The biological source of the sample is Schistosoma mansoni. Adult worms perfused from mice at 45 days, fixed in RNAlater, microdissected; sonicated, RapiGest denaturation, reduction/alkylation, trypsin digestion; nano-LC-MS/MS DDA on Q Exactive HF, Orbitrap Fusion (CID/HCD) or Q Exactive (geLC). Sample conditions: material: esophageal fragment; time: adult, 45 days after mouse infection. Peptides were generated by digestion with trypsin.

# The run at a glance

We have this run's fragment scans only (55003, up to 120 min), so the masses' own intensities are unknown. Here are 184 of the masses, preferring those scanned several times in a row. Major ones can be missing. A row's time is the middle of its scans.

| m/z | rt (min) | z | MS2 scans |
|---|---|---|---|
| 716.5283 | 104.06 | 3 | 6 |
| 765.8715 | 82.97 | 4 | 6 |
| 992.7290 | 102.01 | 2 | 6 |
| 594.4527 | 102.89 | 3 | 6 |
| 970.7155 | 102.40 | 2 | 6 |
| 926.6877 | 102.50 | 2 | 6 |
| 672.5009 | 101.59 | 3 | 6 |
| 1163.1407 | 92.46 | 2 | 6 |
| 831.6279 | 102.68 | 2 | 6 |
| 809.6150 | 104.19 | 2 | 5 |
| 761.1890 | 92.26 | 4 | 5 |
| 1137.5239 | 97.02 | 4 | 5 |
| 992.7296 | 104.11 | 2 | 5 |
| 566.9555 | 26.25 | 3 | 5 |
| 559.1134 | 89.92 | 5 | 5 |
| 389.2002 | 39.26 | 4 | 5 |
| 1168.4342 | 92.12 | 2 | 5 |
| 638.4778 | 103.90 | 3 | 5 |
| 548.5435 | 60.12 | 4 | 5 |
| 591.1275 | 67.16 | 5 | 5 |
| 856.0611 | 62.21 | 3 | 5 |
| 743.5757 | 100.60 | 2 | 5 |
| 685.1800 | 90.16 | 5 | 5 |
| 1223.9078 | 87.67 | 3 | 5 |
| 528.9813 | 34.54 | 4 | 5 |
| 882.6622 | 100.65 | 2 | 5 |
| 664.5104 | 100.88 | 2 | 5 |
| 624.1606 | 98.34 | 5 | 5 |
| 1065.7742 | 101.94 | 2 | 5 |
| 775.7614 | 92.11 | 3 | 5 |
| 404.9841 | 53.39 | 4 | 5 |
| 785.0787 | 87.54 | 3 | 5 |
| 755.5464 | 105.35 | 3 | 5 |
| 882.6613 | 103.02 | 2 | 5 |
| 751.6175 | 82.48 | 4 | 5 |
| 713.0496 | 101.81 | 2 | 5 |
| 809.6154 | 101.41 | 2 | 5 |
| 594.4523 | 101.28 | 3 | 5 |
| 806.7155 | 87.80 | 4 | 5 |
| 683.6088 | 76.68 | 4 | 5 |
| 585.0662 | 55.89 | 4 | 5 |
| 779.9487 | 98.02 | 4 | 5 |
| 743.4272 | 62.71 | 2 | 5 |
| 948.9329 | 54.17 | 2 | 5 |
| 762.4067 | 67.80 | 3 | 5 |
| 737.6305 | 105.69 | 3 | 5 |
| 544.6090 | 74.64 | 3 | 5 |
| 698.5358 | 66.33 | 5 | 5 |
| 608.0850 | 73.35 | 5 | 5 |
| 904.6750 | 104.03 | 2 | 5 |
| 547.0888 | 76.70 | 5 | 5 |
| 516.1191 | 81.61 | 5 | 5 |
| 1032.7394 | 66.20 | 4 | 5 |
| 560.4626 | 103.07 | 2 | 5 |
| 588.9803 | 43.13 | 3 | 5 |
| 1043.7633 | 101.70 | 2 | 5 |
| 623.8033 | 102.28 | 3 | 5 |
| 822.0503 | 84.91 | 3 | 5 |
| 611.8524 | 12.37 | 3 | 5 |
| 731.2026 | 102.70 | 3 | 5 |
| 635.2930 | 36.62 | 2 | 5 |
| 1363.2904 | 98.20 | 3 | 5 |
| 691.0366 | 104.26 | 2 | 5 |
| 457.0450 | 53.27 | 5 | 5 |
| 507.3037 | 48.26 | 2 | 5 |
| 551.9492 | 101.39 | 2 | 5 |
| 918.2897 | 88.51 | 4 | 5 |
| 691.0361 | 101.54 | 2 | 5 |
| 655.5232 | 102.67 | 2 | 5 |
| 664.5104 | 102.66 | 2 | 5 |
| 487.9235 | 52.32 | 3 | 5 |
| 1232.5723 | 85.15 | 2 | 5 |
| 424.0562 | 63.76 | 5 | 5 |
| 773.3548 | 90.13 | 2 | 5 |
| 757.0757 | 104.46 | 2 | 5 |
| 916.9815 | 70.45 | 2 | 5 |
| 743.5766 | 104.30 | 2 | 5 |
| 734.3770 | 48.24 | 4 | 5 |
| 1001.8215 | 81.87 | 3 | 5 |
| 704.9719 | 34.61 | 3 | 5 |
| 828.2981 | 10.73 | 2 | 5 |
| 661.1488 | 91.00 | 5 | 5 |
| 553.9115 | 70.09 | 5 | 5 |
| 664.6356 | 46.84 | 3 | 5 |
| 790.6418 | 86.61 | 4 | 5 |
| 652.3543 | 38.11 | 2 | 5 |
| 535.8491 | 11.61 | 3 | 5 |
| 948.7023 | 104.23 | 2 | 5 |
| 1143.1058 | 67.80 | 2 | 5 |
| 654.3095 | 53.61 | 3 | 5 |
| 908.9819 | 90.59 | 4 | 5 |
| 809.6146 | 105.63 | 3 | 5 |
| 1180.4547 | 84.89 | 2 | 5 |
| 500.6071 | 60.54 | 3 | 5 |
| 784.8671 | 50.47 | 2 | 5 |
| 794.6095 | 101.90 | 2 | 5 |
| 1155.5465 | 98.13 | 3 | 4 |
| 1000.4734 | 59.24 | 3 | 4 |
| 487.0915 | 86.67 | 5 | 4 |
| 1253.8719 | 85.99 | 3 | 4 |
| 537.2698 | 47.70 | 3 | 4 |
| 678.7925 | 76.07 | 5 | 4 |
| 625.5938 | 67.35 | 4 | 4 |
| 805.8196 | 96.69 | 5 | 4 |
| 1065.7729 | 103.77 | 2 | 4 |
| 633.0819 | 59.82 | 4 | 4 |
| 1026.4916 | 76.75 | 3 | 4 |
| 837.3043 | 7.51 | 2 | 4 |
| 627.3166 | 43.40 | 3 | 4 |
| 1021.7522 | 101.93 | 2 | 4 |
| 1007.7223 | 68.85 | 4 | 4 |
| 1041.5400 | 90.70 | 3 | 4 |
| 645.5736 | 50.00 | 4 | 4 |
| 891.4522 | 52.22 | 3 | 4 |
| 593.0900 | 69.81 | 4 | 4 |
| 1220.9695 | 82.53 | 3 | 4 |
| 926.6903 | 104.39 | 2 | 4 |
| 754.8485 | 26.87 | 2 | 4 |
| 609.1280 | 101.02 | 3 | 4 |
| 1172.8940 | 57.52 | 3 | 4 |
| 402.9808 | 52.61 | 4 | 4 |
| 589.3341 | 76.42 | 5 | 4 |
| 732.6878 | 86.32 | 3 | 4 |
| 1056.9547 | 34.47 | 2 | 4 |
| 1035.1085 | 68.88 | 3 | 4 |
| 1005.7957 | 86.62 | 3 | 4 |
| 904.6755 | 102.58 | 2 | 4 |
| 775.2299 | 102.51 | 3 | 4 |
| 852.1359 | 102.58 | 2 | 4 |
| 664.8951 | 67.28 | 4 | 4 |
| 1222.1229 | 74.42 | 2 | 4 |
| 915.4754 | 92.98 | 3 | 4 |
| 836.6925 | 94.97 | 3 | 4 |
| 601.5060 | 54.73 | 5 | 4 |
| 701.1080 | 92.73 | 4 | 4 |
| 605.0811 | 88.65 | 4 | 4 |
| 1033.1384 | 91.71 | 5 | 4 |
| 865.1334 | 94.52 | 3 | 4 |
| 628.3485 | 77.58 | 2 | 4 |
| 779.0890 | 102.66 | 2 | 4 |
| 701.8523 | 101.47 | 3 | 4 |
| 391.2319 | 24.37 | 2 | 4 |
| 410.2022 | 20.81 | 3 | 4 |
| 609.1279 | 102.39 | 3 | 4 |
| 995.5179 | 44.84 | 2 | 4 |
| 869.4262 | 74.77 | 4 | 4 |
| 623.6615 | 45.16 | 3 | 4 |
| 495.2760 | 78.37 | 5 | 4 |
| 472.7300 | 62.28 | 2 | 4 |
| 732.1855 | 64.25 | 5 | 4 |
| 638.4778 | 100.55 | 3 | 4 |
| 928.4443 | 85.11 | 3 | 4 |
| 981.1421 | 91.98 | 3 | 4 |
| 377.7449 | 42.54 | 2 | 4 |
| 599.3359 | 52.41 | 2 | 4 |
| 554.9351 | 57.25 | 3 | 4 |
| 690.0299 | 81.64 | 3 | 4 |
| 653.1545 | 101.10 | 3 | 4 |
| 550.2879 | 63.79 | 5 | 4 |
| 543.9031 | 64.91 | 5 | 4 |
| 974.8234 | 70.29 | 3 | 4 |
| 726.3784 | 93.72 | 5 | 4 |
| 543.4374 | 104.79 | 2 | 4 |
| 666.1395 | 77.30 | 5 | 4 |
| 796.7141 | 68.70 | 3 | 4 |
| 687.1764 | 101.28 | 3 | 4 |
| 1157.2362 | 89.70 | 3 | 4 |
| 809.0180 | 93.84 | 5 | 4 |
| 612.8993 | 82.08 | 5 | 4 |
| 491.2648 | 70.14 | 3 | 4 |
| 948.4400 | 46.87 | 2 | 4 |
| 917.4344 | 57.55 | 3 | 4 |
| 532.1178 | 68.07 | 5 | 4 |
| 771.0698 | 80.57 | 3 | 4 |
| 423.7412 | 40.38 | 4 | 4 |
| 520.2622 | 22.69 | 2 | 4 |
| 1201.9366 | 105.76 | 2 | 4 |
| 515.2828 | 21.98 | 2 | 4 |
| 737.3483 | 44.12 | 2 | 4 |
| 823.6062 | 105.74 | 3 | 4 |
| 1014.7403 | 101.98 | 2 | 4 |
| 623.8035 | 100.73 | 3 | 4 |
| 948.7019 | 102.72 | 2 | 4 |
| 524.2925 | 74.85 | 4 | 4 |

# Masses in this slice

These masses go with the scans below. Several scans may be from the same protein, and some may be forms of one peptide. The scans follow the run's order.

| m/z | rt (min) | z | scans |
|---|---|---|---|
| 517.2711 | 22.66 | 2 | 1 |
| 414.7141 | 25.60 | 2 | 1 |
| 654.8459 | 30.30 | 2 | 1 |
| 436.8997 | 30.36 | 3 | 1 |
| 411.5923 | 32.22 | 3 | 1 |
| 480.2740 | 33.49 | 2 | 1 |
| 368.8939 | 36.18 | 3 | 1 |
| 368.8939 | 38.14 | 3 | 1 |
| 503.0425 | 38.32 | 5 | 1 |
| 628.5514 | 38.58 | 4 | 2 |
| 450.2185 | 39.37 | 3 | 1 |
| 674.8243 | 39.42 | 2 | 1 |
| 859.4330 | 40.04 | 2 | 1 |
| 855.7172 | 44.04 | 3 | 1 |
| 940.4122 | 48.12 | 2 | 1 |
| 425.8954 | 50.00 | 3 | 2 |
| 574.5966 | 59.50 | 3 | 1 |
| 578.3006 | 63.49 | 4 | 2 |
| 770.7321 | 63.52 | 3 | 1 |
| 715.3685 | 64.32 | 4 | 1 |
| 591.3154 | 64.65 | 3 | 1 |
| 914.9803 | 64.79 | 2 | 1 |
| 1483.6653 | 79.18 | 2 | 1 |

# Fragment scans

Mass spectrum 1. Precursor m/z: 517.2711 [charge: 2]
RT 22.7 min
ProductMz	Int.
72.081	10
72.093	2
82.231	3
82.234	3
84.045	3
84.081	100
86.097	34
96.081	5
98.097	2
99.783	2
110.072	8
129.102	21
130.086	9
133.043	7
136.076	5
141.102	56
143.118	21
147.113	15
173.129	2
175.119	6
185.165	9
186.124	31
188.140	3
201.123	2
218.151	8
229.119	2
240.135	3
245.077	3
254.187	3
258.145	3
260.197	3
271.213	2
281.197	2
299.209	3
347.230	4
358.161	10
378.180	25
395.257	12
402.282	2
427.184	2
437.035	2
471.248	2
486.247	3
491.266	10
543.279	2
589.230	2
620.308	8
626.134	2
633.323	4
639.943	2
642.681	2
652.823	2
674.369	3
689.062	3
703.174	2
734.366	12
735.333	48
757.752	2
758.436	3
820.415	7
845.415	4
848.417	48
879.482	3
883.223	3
Candidate peptides:
#1 [Carbamidomethyl]-KLDEIC[Carbamidomethyl]AK	0.80
#2 K[Carbamidomethyl]LDEIC[Carbamidomethyl]AK	0.10
Protein: Taurocyamine kinase (Smp_194770, P16641)
Fragment assignments for the first candidate: imm. K-NH3 84.081 | y6 735.333 | y7 848.417 | imm. L/I 86.097 | b1 186.124 | y3 378.180 | y1-H2O 129.102 | y1 147.113 | internal LDE 358.161 | y4 491.266 | y1-NH3 130.086 | y5 620.308 | y2 218.151 | imm. C(cam) 133.043 | b2 299.209 | imm. E-H2O 84.045 | a2 271.213 | b4 543.279 | y2-NH3 201.123 | b2-H2O 281.197 | internal LDEI 471.248

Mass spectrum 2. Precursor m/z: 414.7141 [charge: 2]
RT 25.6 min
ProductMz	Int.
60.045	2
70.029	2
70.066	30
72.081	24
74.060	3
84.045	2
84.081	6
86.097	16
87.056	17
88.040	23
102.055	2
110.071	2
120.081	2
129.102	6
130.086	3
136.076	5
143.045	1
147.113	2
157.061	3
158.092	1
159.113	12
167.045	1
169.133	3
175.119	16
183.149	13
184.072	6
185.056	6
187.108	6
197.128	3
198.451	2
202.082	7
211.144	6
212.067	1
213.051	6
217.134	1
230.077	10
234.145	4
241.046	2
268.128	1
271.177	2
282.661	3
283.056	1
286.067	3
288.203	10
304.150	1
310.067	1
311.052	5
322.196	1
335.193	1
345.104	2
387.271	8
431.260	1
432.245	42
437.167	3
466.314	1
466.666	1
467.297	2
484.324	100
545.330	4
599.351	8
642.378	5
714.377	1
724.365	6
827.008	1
Candidate peptides:
#1 NDDPVLR	0.99
Protein: Taurocyamine kinase (Smp_194770, P16641)
Fragment assignments: y4 484.324 | imm. P 70.066 | imm. V 72.081 | imm. D 88.040 | a1 87.056 | imm. L/I 86.097 | y1 175.119 | y2 288.203 | b2 230.077 | y3 387.271 | y5 599.351 | a2 202.082 | b2-NH3 213.051 | internal PV 197.128 | internal PV-CO 169.133 | b3 345.104 | y2-NH3 271.177 | y4-NH3 467.297 | y4-H2O 466.314 | y6 714.377 | b2-H2O 212.067 | y1-NH3 158.092
Probable co-eluting peptide: VSPIPTSK, charge 2, m/z 414.75; its peaks: y1 147.113 | b2 187.108 | y2 234.145 | y3 335.193 | y4 432.245 | y5 545.330 | y6 642.378

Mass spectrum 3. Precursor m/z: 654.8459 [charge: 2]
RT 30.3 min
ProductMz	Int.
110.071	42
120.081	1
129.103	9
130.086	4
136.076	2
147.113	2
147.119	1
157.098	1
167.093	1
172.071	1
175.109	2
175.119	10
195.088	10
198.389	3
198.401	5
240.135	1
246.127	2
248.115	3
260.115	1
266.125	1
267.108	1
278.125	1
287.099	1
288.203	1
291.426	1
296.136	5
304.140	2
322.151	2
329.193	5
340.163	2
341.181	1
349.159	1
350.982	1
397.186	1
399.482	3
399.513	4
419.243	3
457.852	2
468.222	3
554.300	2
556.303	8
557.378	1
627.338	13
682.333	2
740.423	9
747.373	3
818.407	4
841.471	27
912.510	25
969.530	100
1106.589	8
Candidate peptides:
#1 TTHGATLAHMIR	0.99
Protein: Taurocyamine kinase (Smp_194770, P16641)
Fragment assignments: y9 969.530 | imm. H 110.071 | y7 841.471 | y8 912.510 | y5 627.338 | y1 175.119 | internal HG 195.088 | y6 740.423 | y10 1106.589 | y4 556.303 | internal THG 296.136 | y3 419.243 | b5 468.222 | b3 340.163 | b3-H2O 322.151 | a2 175.109 | internal THG-H2O 278.125 | y2 288.203 | internal HG-CO 167.093 | b4 397.186 | internal HGA 266.125

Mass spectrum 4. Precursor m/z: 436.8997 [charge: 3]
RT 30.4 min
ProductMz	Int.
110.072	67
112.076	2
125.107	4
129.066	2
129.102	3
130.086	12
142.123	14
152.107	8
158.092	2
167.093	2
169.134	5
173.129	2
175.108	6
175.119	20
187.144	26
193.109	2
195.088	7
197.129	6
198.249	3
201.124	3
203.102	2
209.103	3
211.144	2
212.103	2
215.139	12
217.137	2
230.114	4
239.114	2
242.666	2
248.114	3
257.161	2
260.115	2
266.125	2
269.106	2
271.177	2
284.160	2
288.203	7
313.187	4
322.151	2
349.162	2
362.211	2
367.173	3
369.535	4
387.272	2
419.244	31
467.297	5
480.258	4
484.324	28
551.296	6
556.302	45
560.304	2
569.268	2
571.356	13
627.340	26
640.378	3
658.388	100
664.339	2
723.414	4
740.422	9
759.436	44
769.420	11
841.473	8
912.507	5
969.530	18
The same neutral mass as scan 3, at another charge and at about the same time. Shared peaks include that scan's y2, y3, y4, y5, y6, y7, y8 and y9.
Candidate peptides:
#1 TTHGATLAHMIR	0.99
Protein: Taurocyamine kinase (Smp_194770, P16641)
Fragment assignments: imm. H 110.072 | y4 556.302 | y3 419.244 | y5 627.340 | y1 175.119 | y9 969.530 | y6 740.422 | y7 841.473 | y2 288.203 | a2 175.108 | y8 912.507 | internal GAT 230.114 | y10³⁺ 369.535 | internal THGA 367.173 | b6 569.268 | y1-NH3 158.092 | internal GAT-H2O 212.103 | b7-H2O 664.339 | y2-NH3 271.177 | internal HGA 266.125 | b3-H2O 322.151 | b2 203.102

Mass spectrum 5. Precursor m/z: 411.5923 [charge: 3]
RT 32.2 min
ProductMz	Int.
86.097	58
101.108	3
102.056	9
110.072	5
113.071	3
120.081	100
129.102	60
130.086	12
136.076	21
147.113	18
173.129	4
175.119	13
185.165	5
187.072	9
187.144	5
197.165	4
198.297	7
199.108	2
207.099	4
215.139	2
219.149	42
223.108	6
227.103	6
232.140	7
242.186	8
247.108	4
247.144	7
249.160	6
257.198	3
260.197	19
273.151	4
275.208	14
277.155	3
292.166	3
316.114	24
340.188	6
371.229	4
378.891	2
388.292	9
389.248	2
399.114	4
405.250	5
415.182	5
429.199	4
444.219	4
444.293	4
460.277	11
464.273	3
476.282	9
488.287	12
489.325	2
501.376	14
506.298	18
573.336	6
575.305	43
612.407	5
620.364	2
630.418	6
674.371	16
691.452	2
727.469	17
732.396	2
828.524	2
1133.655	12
Candidate peptides:
#1 KYLTPEIIKK	0.99
Protein: Taurocyamine kinase (Smp_194770, P16641)
Fragment assignments: y1-H2O 129.102 | imm. L/I 86.097 | imm. Y 136.076 | y1 147.113 | b4 506.298 | y6 727.469 | y4 501.376 | y2 275.208 | b4-H2O 488.287 | y1-NH3 130.086 | imm. E 102.056 | y3 388.292 | internal PEI 340.188 | y5 630.418 | b3 405.250 | y5-H2O 612.407 | y2-H2O 257.198 | b2 292.166 | a1 101.108 | b6 732.396 | y7 828.524

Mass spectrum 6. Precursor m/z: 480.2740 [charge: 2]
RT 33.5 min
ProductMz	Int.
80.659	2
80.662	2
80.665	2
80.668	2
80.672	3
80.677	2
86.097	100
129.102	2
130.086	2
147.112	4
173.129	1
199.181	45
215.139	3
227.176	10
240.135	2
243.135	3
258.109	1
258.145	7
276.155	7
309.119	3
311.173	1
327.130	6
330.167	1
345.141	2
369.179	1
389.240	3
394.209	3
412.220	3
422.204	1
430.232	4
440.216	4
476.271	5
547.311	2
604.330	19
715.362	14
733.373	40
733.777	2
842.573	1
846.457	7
Candidate peptides:
#1 LLEGASIEK	0.99
Protein: Taurocyamine kinase (Smp_194770, P16641)
Fragment assignments: imm. L/I 86.097 | a2 199.181 | y7 733.373 | y6 604.330 | y7-H2O 715.362 | b2 227.176 | y8 846.457 | y2 276.155 | y2-H2O 258.145 | y4 476.271 | y1 147.112 | internal LE 243.135 | y3 389.240 | internal LE-CO 215.139 | y1-H2O 129.102 | y1-NH3 130.086 | internal EGAS 345.141 | y5 547.311 | internal SIE 330.167 | internal EGA 258.109

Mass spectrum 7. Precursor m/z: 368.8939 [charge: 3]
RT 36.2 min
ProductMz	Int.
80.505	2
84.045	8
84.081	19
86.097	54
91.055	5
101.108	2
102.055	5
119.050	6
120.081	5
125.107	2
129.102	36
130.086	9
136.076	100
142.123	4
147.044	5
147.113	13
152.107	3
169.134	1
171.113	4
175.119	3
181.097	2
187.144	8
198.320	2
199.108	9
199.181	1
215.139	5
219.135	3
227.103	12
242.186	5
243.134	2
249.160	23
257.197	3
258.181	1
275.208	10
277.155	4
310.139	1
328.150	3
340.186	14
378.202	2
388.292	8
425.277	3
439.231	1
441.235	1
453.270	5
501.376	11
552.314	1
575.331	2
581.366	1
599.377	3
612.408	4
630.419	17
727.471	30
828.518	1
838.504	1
Against scan 5, the neutral mass is about 128.10 Da lighter. Recurring here: that scan's y1, y2, y3, y4, y5, y6 and y7. Shifted by that mass: scan 5's b3 to 277.155 (b2 here), b4 to 378.202 (b3 here).
Candidate peptides:
#1 YLTPEIIKK	0.99
Protein: Taurocyamine kinase (Smp_194770, P16641)
Fragment assignments: imm. Y 136.076 | imm. L/I 86.097 | y1-H2O 129.102 | y6 727.471 | a2 249.160 | imm. K-NH3 84.081 | y5 630.419 | internal PEI 340.186 | y1 147.113 | internal PE 227.103 | y4 501.376 | y2 275.208 | internal TP 199.108 | y1-NH3 130.086 | internal LT-CO 187.144 | y3 388.292 | imm. E-H2O 84.045 | internal PEII 453.270 | imm. E 102.055 | internal IK 242.186 | internal LT 215.139 | y5-H2O 612.408 | b2 277.155 | internal TP-CO 171.113 | internal TPE 328.150 | y2-H2O 257.197 | internal TP-H2O 181.097 | b3 378.202 | imm. K 101.108 | internal EI 243.134 | internal LTPE 441.235 | internal PEIIK 581.366 | y2-NH3 258.181 | internal TPE-H2O 310.139 | y7 828.518

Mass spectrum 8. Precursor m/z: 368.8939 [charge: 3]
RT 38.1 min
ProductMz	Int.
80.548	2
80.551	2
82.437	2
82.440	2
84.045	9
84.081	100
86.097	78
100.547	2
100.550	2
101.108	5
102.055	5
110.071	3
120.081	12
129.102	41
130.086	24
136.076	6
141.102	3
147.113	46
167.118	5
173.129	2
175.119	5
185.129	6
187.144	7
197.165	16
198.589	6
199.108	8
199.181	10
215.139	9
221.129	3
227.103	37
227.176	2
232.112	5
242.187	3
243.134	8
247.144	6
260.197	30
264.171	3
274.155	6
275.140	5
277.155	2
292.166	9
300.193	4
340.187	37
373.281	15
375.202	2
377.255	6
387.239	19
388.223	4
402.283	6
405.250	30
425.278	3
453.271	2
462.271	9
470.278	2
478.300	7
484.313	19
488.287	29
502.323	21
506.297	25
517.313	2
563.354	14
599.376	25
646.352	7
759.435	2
Relative to scan 5, the neutral mass is about 128.10 Da lighter. Recurring here: that scan's b2, b3, b4 and y1. Moved by the same mass: that scan's y3 to 260.197 (y2 here), y4 to 373.281 (y3 here), y5 to 502.323 (y4 here), y6 to 599.376 (y5 here).
Candidate peptides:
#1 KYLTPEIIK	0.99
Protein: Taurocyamine kinase (Smp_194770, P16641)
Fragment assignments: imm. K-NH3 84.081 | imm. L/I 86.097 | y1 147.113 | y1-H2O 129.102 | internal PEI 340.187 | internal PE 227.103 | b3 405.250 | y2 260.197 | b4-H2O 488.287 | y5 599.376 | b4 506.297 | y1-NH3 130.086 | y4 502.323 | y4-H2O 484.313 | b3-H2O 387.239 | y3 373.281 | internal II-CO 199.181 | imm. E-H2O 84.045 | b2 292.166 | internal LT 215.139 | internal TP 199.108 | internal EI 243.134 | y3²⁺ 187.144 | a4 478.300 | b2-H2O 274.155 | a3 377.255 | imm. Y 136.076 | b2-NH3 275.140 | imm. E 102.055 | a1 101.108 | b3-NH3 388.223 | y5²⁺ 300.193 | y2-H2O 242.187 | a2 264.171 | internal PEII 453.271 | internal YL 277.155 | internal II 227.176

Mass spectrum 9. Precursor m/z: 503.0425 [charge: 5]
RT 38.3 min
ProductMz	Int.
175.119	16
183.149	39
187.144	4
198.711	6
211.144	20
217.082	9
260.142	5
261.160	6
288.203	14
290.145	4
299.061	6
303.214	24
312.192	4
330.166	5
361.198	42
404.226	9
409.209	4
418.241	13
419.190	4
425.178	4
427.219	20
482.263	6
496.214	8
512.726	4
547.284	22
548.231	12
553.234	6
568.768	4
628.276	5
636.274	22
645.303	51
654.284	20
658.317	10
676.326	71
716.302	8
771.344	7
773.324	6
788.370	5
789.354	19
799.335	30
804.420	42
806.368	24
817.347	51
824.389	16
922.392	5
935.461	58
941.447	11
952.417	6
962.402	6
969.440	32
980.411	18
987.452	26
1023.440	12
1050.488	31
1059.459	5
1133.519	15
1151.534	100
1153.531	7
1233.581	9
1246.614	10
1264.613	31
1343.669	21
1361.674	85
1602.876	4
Candidate peptides:
#1 GLTGEHAGTYYPLTDMKEEDRK	0.99
Protein: Taurocyamine kinase (Smp_194770, P16641)
Fragment assignments: y9 1151.534 | y11 1361.674 | y5 676.326 | y7 935.461 | y6 804.420 | internal PL-CO 183.149 | b10-H2O 969.440 | y8 1050.488 | y10 1264.613 | b10 987.452 | y2 303.214 | y4 547.284 | y11-H2O 1343.669 | internal PL 211.144 | internal PLTD 427.219 | b9 824.389 | y9-H2O 1133.519 | y3 418.241 | y5-H2O 658.317 | y10-H2O 1246.614 | internal TD 217.082 | internal MK 260.142 | internal LTD 330.166 | internal PLT 312.192 | internal TGEH 425.178

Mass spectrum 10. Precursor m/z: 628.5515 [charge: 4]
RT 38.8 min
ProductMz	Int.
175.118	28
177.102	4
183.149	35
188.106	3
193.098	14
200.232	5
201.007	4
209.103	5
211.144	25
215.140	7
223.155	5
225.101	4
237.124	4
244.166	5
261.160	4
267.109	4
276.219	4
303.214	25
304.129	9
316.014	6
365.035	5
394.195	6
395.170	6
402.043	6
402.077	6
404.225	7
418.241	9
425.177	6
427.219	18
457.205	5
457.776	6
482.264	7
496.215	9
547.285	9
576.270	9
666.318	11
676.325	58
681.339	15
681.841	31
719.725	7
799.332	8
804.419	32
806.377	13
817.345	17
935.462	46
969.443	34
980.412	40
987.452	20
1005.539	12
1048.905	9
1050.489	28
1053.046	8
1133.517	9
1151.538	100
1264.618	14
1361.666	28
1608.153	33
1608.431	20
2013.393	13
Same neutral mass as scan 9, in a different charge state and at about the same time. Recurring here: that scan's y4, y5, y6, y7, y8, y9, y10 and y11.
Candidate peptides:
#1 GLTGEHAGTYYPLTDMKEEDRK	0.99
Protein: Taurocyamine kinase (Smp_194770, P16641)
Fragment assignments: y9 1151.538 | y5 676.325 | y7 935.462 | internal PL-CO 183.149 | b10-H2O 969.443 | y6 804.419 | y11 1361.666 | y8 1050.489 | internal PL 211.144 | y2 303.214 | b10 987.452 | internal PLTD 427.219 | y11²⁺ 681.339 | y10 1264.618 | b9-H2O 806.377 | b7 666.318 | y3 418.241 | y4 547.285 | y9-H2O 1133.517 | y9²⁺ 576.270 | internal LT 215.140 | internal TGEH 425.177 | a3 244.166 | internal HA 209.103 | internal EH 267.109

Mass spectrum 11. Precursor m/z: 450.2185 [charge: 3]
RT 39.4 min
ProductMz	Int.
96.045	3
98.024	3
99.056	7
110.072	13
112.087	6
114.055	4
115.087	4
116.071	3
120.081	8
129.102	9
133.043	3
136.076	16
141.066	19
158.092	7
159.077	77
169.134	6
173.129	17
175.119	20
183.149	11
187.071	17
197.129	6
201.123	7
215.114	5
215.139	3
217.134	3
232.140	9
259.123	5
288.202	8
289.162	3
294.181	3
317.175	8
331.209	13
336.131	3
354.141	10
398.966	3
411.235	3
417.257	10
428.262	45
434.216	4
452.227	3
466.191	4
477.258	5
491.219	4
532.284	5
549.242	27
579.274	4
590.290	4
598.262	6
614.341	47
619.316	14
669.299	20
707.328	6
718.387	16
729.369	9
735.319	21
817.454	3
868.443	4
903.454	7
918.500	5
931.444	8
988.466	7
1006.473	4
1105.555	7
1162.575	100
Candidate peptides:
#1 DAGGYRDWPVGR	0.99
Protein: Taurocyamine kinase (Smp_194770, P16641)
Fragment assignments: y10 1162.575 | a2 159.077 | y5 614.341 | y4 428.262 | y1 175.119 | b2 187.071 | imm. Y 136.076 | y3 331.209 | y6 729.369 | y2 232.140 | y1-NH3 158.092 | y9 1105.555 | internal PV-CO 169.134 | internal PV 197.129 | imm. R-NH3 112.087 | y2-NH3 215.114 | internal GGYR 434.216 | y7-NH3 868.443 | y4-NH3 411.235

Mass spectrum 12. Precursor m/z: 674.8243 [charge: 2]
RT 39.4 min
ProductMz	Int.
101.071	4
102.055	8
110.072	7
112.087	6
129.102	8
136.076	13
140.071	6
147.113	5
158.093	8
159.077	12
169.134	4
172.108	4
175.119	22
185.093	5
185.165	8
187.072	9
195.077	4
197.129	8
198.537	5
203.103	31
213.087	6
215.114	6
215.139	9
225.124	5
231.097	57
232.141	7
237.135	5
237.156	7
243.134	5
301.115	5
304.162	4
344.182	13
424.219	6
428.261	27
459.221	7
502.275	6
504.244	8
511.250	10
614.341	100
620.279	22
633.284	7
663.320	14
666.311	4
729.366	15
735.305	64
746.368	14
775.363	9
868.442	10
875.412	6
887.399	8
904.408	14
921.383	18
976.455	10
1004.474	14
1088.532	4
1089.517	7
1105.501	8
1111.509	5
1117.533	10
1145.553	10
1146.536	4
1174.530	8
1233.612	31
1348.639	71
The same neutral mass as scan 11, at another charge and at about the same time. The peaks in common include scan 11's b2, y1, y2, y4, y5 and y6.
Candidate peptides:
#1 DAGGYRDWPVGR	0.99
Protein: Taurocyamine kinase (Smp_194770, P16641)
Fragment assignments: y5 614.341 | precursor 1348.639 | b7 735.305 | y11 1233.612 | y4 428.261 | y1 175.119 | b6 620.279 | b8 921.383 | y6 729.366 | imm. Y 136.076 | a2 159.077 | y10-NH3 1145.553 | y7-NH3 868.442 | b2 187.072 | internal PV 197.129 | b11 1174.530 | y1-NH3 158.093 | y2 232.141 | imm. R-NH3 112.087 | y2-NH3 215.114 | b4 301.115 | precursor-NH3²⁺ 666.311 | internal PV-CO 169.134 | a11 1146.536 | y9-NH3 1088.532

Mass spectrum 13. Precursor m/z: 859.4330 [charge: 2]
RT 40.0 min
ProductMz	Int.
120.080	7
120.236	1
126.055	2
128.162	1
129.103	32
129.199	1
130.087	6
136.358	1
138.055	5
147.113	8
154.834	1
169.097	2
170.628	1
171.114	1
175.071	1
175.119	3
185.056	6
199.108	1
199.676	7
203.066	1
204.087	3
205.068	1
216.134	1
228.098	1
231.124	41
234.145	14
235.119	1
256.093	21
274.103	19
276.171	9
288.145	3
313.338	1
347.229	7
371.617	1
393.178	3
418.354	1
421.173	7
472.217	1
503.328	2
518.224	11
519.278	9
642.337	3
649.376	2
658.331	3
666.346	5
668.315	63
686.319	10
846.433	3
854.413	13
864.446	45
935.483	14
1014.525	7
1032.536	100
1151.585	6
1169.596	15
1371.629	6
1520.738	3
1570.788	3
Candidate peptides:
#1 DSAFKHPAPTFGDLSK	0.99
Protein: Taurocyamine kinase (Smp_194770, P16641)
Fragment assignments: y10 1032.536 | b6-H2O 668.315 | y8 864.446 | y1-H2O 129.103 | b3-H2O 256.093 | b3 274.103 | y11 1169.596 | y2 234.145 | y9 935.483 | b8 854.413 | internal PTFGD 518.224 | b6 686.319 | internal FK 276.171 | y5 519.278 | y1 147.113 | y3 347.229 | y10-H2O 1014.525 | imm. F 120.080 | b4 421.173 | y11-H2O 1151.585 | y1-NH3 130.087 | b13 1371.629 | b2-H2O 185.056 | y6 666.346 | a4 393.178 | a6 658.331 | y8-H2O 846.433 | internal PA 169.097 | internal PT 199.108 | internal HP 235.119 | internal PT-CO 171.114 | a2 175.071 | y2-H2O 216.134 | b2 203.066

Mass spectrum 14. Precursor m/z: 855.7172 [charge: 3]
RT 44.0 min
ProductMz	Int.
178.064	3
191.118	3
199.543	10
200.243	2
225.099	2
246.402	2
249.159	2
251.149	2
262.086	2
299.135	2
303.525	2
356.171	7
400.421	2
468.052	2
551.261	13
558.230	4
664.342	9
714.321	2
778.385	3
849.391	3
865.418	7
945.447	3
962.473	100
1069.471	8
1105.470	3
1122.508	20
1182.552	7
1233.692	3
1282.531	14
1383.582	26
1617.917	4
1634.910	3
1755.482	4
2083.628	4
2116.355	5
Candidate peptides:
#1 FAHSDKYGYITC[Carbamidomethyl]C[Carbamidomethyl]PSNLGTSMR	0.99
Protein: Taurocyamine kinase (Smp_194770, P16641)
Fragment assignments: y9 962.473 | y12 1383.582 | y10 1122.508 | y11 1282.531 | y5 551.261 | y6 664.342 | b9 1069.471 | b3 356.171 | y8 865.418 | b10 1182.552 | b5 558.230 | y7 778.385 | b7 849.391 | a2 191.118 | y9-NH3 945.447 | internal TC[Carbamidomethyl] 262.086 | internal PSN 299.135 | internal HS 225.099

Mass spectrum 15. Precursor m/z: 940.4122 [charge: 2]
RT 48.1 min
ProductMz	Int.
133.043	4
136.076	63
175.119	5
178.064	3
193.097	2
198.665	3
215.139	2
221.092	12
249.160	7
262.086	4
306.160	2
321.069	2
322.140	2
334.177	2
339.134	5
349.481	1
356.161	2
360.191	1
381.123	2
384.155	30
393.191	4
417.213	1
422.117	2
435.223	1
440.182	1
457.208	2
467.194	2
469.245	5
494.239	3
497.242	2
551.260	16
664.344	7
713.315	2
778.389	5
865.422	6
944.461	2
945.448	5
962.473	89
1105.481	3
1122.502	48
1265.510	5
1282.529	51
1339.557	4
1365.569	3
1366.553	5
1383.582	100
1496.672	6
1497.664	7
Relative to scan 14, the neutral mass is about 685.32 Da lighter. Shared peaks include scan 14's y5, y6, y7, y8, y9, y10, y11 and y12. Shifted by that mass: that scan's b9 to 384.155 (b3 here), b10 to 497.242 (b4 here).
Candidate peptides:
#1 YGYITC[Carbamidomethyl]C[Carbamidomethyl]PSNLGTSMR	0.99
Protein: Taurocyamine kinase (Smp_194770, P16641)
Fragment assignments: y12 1383.582 | y9 962.473 | imm. Y 136.076 | y11 1282.529 | y10 1122.502 | b3 384.155 | y5 551.260 | b2 221.092 | y13+i 1497.664 | y6 664.344 | y13 1496.672 | y8 865.422 | y9-NH3 945.448 | y11-NH3 1265.510 | a4 469.245 | y12-NH3 1366.553 | y7 778.389 | y1 175.119 | imm. C(cam) 133.043 | y3 393.191 | internal TC[Carbamidomethyl] 262.086 | y10-NH3 1105.481 | y12-H2O 1365.569 | y4 494.239 | y9-H2O 944.461 | internal C[Carbamidomethyl]C[Carbamidomethyl] 321.069 | internal GYI 334.177 | a2 193.097 | internal IT 215.139 | a3 356.161 | y2 306.160 | internal TC[Carbamidomethyl]C[Carbamidomethyl] 422.117 | b4 497.242 | internal GYIT 435.223

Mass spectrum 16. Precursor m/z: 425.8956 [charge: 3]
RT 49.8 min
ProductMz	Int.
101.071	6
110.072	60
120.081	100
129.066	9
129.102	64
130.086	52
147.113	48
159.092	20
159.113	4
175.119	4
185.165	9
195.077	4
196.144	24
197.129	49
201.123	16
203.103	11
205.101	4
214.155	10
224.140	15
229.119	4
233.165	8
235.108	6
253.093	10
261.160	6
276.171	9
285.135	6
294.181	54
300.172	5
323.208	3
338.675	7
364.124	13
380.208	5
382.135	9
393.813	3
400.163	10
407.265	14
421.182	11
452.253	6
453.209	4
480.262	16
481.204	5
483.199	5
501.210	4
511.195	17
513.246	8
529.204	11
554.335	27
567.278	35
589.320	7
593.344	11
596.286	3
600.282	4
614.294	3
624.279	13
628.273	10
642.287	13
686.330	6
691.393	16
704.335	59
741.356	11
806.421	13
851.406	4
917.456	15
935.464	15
Candidate peptides:
#1 QLVEDHFLFK	0.99
Protein: Taurocyamine kinase (Smp_194770, P16641)
Fragment assignments: imm. F 120.081 | y1-H2O 129.102 | imm. H 110.072 | b6-H2O 704.335 | y2 294.181 | y1-NH3 130.086 | y1 147.113 | b5-H2O 567.278 | y4 554.335 | y5 691.393 | internal VE-CO 201.123 | y7-H2O 917.456 | y7 935.464 | b2-H2O 224.140 | y3 407.265 | y6 806.421 | internal EDH-H2O 364.124 | internal EDHF 529.204 | internal DHF 400.163 | a2 214.155 | internal DH 253.093 | y2-H2O 276.171 | internal EDH 382.135 | internal FL-CO 233.165 | internal DHFL 513.246 | internal HF 285.135 | internal FL 261.160 | b4-H2O 452.253 | a1 101.071 | internal VEDH 481.204 | internal VE 229.119 | b7-H2O 851.406 | b3-H2O 323.208

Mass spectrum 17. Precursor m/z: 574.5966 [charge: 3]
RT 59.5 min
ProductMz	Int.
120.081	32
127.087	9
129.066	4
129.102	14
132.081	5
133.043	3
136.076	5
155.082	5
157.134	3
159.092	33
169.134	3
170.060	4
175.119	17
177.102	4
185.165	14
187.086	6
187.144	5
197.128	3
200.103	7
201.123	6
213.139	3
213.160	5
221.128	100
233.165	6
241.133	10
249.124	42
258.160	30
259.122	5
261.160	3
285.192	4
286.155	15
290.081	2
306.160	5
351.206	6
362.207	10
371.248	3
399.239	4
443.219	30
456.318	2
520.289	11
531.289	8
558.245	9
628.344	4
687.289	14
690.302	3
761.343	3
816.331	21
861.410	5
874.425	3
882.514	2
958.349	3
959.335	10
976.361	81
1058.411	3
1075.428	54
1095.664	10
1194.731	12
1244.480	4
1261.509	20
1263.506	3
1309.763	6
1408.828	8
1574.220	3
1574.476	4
Candidate peptides:
#1 TFLVWVC[Carbamidomethyl]EEDHMR	0.99
Protein: Taurocyamine kinase (Smp_194770, P16641)
Fragment assignments: a2 221.128 | y7 976.361 | y8 1075.428 | b2 249.124 | imm. W 159.092 | imm. F 120.081 | internal VW-CO 258.160 | y3 443.219 | y6 816.331 | y9 1261.509 | y1 175.119 | internal VW 286.155 | y5 687.289 | internal LV-CO 185.165 | y7-NH3 959.335 | b3 362.207 | y4 558.245 | internal FL-CO 233.165 | y2 306.160 | internal LV 213.160 | y9-NH3 1244.480 | internal LVW 399.239 | y7-H2O 958.349 | internal FL 261.160 | imm. C(cam) 133.043 | y8-NH3 1058.411 | internal C[Carbamidomethyl]E 290.081

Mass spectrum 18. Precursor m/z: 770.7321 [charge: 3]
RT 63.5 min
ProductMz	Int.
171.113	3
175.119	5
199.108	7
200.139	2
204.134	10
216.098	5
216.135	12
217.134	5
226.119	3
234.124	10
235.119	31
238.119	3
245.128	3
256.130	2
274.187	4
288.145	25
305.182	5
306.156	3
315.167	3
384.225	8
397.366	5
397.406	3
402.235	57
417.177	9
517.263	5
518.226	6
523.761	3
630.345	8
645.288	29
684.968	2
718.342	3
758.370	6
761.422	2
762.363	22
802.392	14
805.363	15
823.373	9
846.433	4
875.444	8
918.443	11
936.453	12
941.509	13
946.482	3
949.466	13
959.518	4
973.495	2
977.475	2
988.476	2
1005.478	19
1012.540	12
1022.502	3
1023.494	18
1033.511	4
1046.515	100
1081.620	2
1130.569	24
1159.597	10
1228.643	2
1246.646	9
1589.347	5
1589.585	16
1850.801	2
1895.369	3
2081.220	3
Candidate peptides:
#1 HPAPTFGDLSKLPFGDLDPTGK	0.99
Protein: Taurocyamine kinase (Smp_194770, P16641)
Fragment assignments: y10 1046.515 | y4 402.235 | b2 235.119 | internal PFGDLD 645.288 | b3-H2O 288.145 | b10-H2O 1005.478 | b10 1023.494 | b8-H2O 805.363 | y8 802.392 | y9 949.466 | b9 936.453 | internal SK 216.135 | b9-H2O 918.443 | y11 1159.597 | y2 204.134 | b8 823.373 | internal PFGD 417.177 | b12-H2O 1246.646 | y6 630.345 | y4-H2O 384.225 | internal PT 199.108 | internal PTFGD 518.226 | y3 305.182 | internal PF-CO 217.134 | y5 517.263 | internal PT-CO 171.113 | internal PF 245.128 | y10²⁺ 523.761 | internal PTG-H2O 238.119 | b3 306.156 | internal PTG 256.130

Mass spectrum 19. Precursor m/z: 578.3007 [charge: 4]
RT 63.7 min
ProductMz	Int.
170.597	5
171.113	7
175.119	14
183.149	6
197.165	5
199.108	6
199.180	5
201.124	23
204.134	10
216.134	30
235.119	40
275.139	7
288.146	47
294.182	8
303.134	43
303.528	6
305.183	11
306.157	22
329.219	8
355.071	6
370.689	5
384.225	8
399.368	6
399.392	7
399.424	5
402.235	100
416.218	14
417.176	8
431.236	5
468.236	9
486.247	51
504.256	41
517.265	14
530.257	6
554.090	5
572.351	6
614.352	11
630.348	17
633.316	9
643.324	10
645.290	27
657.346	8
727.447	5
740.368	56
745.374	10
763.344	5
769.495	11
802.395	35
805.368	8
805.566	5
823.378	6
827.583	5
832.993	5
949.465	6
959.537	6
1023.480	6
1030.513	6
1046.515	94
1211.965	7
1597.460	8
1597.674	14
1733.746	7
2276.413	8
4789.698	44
The same neutral mass as scan 18, at another charge and at about the same time. Recurring here: scan 18's y2, y3, y4, y5, y6, y8, y9 and y10.
Candidate peptides:
#1 HPAPTFGDLSKLPFGDLDPTGK	0.99
Protein: Taurocyamine kinase (Smp_194770, P16641)
Fragment assignments: y4 402.235 | y10 1046.515 | b5-H2O 486.247 | b3-H2O 288.146 | b5 504.256 | b2 235.119 | y8 802.395 | internal SK 216.134 | internal PFGDLD 645.290 | internal LS 201.124 | b3 306.157 | y6 630.348 | y5 517.265 | y3 305.183 | y2 204.134 | y7 745.374 | b6-H2O 633.316 | internal LSK 329.219 | internal PFGD 417.176 | b8-H2O 805.368 | y4-H2O 384.225 | internal PT-CO 171.113 | internal PT 199.108 | y9 949.465 | b10 1023.480 | b8 823.378

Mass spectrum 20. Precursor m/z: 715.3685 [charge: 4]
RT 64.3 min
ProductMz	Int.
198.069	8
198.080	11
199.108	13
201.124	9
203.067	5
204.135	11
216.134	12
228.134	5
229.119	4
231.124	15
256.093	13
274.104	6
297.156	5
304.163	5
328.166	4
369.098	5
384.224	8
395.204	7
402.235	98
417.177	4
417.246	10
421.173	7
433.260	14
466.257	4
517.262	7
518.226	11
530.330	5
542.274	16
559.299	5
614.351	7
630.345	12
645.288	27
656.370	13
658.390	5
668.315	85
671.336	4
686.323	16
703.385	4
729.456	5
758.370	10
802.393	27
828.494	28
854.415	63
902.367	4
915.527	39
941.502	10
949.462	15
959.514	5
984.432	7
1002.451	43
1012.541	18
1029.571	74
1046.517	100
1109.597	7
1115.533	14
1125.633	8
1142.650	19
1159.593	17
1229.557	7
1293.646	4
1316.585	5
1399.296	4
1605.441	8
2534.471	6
Against scan 18, this peptide measures about 548.27 Da heavier. Shared peaks include that scan's y2, y4, y5, y6, y8, y9, y10 and y11. Moved by the same mass: that scan's b3 to 854.415 (b8 here).
Candidate peptides:
#1 DSAFKHPAPTFGDLSKLPFGDLDPTGK	0.90
Protein: Taurocyamine kinase (Smp_194770, P16641)
Fragment assignments: y10 1046.517 | y4 402.235 | b6-H2O 668.315 | b8 854.415 | internal PFGDLD 645.288 | y8 802.393 | y11 1159.593 | b6 686.323 | y9 949.462 | internal PT 199.108 | b3-H2O 256.093 | y6 630.345 | internal SK 216.134 | y2 204.135 | internal PTFGD 518.226 | internal LS 201.124 | y4-H2O 384.224 | y5 517.262 | b4 421.173 | b3 274.104 | b2 203.067 | internal PFGD 417.177 | internal DL 229.119

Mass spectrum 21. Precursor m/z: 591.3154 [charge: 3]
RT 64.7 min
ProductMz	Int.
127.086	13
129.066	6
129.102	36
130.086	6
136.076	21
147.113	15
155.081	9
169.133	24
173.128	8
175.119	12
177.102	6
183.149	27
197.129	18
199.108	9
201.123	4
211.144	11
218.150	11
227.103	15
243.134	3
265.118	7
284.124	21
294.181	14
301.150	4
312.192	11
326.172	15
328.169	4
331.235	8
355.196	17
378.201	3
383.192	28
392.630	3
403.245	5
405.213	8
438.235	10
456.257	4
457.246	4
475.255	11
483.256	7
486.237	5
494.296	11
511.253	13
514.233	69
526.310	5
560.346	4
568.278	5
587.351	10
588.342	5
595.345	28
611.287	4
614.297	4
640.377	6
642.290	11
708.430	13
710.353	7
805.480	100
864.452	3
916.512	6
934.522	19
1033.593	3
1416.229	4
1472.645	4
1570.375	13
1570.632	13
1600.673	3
Candidate peptides:
#1 GAPEGVMPVEPLTYLAK	0.99
Protein: Taurocyamine kinase (Smp_194770, P16641)
Fragment assignments: y7 805.480 | internal PEGVM 514.233 | y1-H2O 129.102 | y5 595.345 | internal PEGV 383.192 | internal PEG 284.124 | imm. Y 136.076 | y8 934.522 | internal PVE 326.172 | y1 147.113 | internal PLT-H2O 294.181 | y6 708.430 | b6 511.253 | internal PLTY 475.255 | internal PLT 312.192 | b7 642.290 | y2 218.150 | y4 494.296 | y3 331.235 | a6 483.256 | b2 129.066 | y1-NH3 130.086 | y8-H2O 916.512 | y7²⁺ 403.245 | internal PLTYL 588.342 | internal PEGVMP 611.287 | y2-NH3 201.123 | internal VMP 328.169 | a7 614.297 | internal LTY 378.201 | y9 1033.593

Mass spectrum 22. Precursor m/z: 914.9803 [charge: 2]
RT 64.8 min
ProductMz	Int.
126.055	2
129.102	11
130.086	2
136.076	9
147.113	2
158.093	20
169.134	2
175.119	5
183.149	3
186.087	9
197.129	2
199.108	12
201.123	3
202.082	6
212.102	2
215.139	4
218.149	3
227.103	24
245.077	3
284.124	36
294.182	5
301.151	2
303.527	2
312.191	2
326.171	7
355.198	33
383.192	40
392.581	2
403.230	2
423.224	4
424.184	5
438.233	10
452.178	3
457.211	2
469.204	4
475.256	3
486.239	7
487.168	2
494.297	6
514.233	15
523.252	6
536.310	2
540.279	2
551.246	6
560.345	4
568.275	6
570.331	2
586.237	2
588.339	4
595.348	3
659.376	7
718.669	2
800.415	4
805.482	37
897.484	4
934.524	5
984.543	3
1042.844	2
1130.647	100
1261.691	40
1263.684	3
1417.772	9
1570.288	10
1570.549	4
Relative to scan 21, this peptide measures about 57.02 Da heavier. Shared peaks include that scan's y1, y2, y4, y5, y7 and y8. Moved by the same mass: scan 21's b2 to 186.087, b6 to 568.275.
Candidate peptides:
#1 [Carbamidomethyl]-GAPEGVMPVEPLTYLAK	0.60
Protein: Taurocyamine kinase (Smp_194770, P16641), if the peptide is right
Fragment assignments: y10 1130.647 | internal PEGV 383.192 | y11 1261.691 | y7 805.482 | internal PEG 284.124 | internal PE 227.103 | a2 158.093 | internal PEGVM 514.233 | internal PE-CO 199.108 | y1-H2O 129.102 | y13 1417.772 | imm. Y 136.076 | b2 186.087 | internal PVE 326.171 | internal PLTYLA 659.376 | y4 494.297 | b6 568.275 | internal PLT-H2O 294.182 | y8 934.524 | internal PVEP 423.224 | b5 469.204 | internal PLTYL 588.339 | internal LT 215.139 | y5 595.348 | internal PLTY 475.256 | y2 218.149 | y2-NH3 201.123 | y1 147.113 | internal PVEPL 536.310 | y1-NH3 130.086 | internal MPVE 457.211 | internal PV-CO 169.134 | internal PV 197.129 | a6 540.279 | internal PLT 312.191

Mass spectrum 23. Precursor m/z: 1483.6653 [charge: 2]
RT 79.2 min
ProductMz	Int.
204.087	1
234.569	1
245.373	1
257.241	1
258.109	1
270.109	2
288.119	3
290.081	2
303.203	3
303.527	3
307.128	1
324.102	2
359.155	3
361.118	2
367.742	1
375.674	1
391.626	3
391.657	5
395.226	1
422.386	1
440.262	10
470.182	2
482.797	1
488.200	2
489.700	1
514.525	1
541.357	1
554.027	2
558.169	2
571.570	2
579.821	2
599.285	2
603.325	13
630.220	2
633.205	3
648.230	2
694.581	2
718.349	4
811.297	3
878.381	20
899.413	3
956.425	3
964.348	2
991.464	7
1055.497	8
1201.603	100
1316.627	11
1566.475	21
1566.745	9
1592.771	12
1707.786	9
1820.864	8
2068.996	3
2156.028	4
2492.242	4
Candidate peptides:
#1 TGEAEC[Carbamidomethyl]YSTFIDYLDPLIC[Carbamidomethyl]DYHGVK	0.99
Protein: Taurocyamine kinase (Smp_194770, P16641)
Fragment assignments: y10 1201.603 | y7 878.381 | y5 603.325 | y13 1592.771 | y11 1316.627 | y4 440.262 | y14 1707.786 | y15 1820.864 | y8 991.464 | y18 2156.028 | y6 718.349 | y17 2068.996 | y3 303.203 | b7 811.297 | b3 288.119 | b4 359.155 | internal C[Carbamidomethyl]Y 324.102 | b6-H2O 630.220 | internal AEC[Carbamidomethyl] 361.118 | internal PLIC[Carbamidomethyl]D 599.285 | b5 488.200 | b6 648.230 | b3-H2O 270.109 | b5-H2O 470.182 | internal EC[Carbamidomethyl] 290.081 | internal GEA 258.109

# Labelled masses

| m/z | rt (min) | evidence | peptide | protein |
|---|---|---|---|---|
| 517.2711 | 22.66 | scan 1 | [Carbamidomethyl]-KLDEIC[Carbamidomethyl]AK (site uncertain) | Smp_194770 |
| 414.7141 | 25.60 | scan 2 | NDDPVLR | Smp_194770 |
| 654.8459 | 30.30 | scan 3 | TTHGATLAHMIR | Smp_194770 |
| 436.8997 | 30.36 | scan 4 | TTHGATLAHMIR | Smp_194770 |
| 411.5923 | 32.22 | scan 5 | KYLTPEIIKK | Smp_194770 |
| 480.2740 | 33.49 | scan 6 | LLEGASIEK | Smp_194770 |
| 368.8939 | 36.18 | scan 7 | YLTPEIIKK | Smp_194770 |
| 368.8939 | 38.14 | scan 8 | KYLTPEIIK | Smp_194770 |
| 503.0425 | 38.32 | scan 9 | GLTGEHAGTYYPLTDMKEEDRK | Smp_194770 |
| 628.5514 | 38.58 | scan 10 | GLTGEHAGTYYPLTDMKEEDRK | Smp_194770 |
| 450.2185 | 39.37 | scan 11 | DAGGYRDWPVGR | Smp_194770 |
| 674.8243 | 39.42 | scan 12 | DAGGYRDWPVGR | Smp_194770 |
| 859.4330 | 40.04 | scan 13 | DSAFKHPAPTFGDLSK | Smp_194770 |
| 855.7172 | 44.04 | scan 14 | FAHSDKYGYITC[Carbamidomethyl]C[Carbamidomethyl]PSNLGTSMR | Smp_194770 |
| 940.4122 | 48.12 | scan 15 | YGYITC[Carbamidomethyl]C[Carbamidomethyl]PSNLGTSMR | Smp_194770 |
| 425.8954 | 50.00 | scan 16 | QLVEDHFLFK | Smp_194770 |
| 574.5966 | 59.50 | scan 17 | TFLVWVC[Carbamidomethyl]EEDHMR | Smp_194770 |
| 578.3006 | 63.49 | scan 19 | HPAPTFGDLSKLPFGDLDPTGK | Smp_194770 |
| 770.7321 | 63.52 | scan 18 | HPAPTFGDLSKLPFGDLDPTGK | Smp_194770 |
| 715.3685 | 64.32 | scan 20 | DSAFKHPAPTFGDLSKLPFGDLDPTGK | Smp_194770 |
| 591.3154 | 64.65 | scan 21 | GAPEGVMPVEPLTYLAK | Smp_194770 |
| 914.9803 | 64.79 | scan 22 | [Carbamidomethyl]-GAPEGVMPVEPLTYLAK (uncertain) | Smp_194770, if the peptide is right |
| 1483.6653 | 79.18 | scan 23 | TGEAEC[Carbamidomethyl]YSTFIDYLDPLIC[Carbamidomethyl]DYHGVK | Smp_194770 |

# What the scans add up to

- Scans 1, 2, 3, 4, 5, 6, 7, 8, 9, 10, 11, 12, 13, 14, 15, 16, 17, 18, 19, 20, 21 and 23: 18 peptides of Taurocyamine kinase (Smp_194770, P16641). These scans cover residues 388-413, 418-427, 433-444, 457-508, 548-598, 607-619, 649-670 and 686-693 of its 746 residues. Scan 22 may belong here too.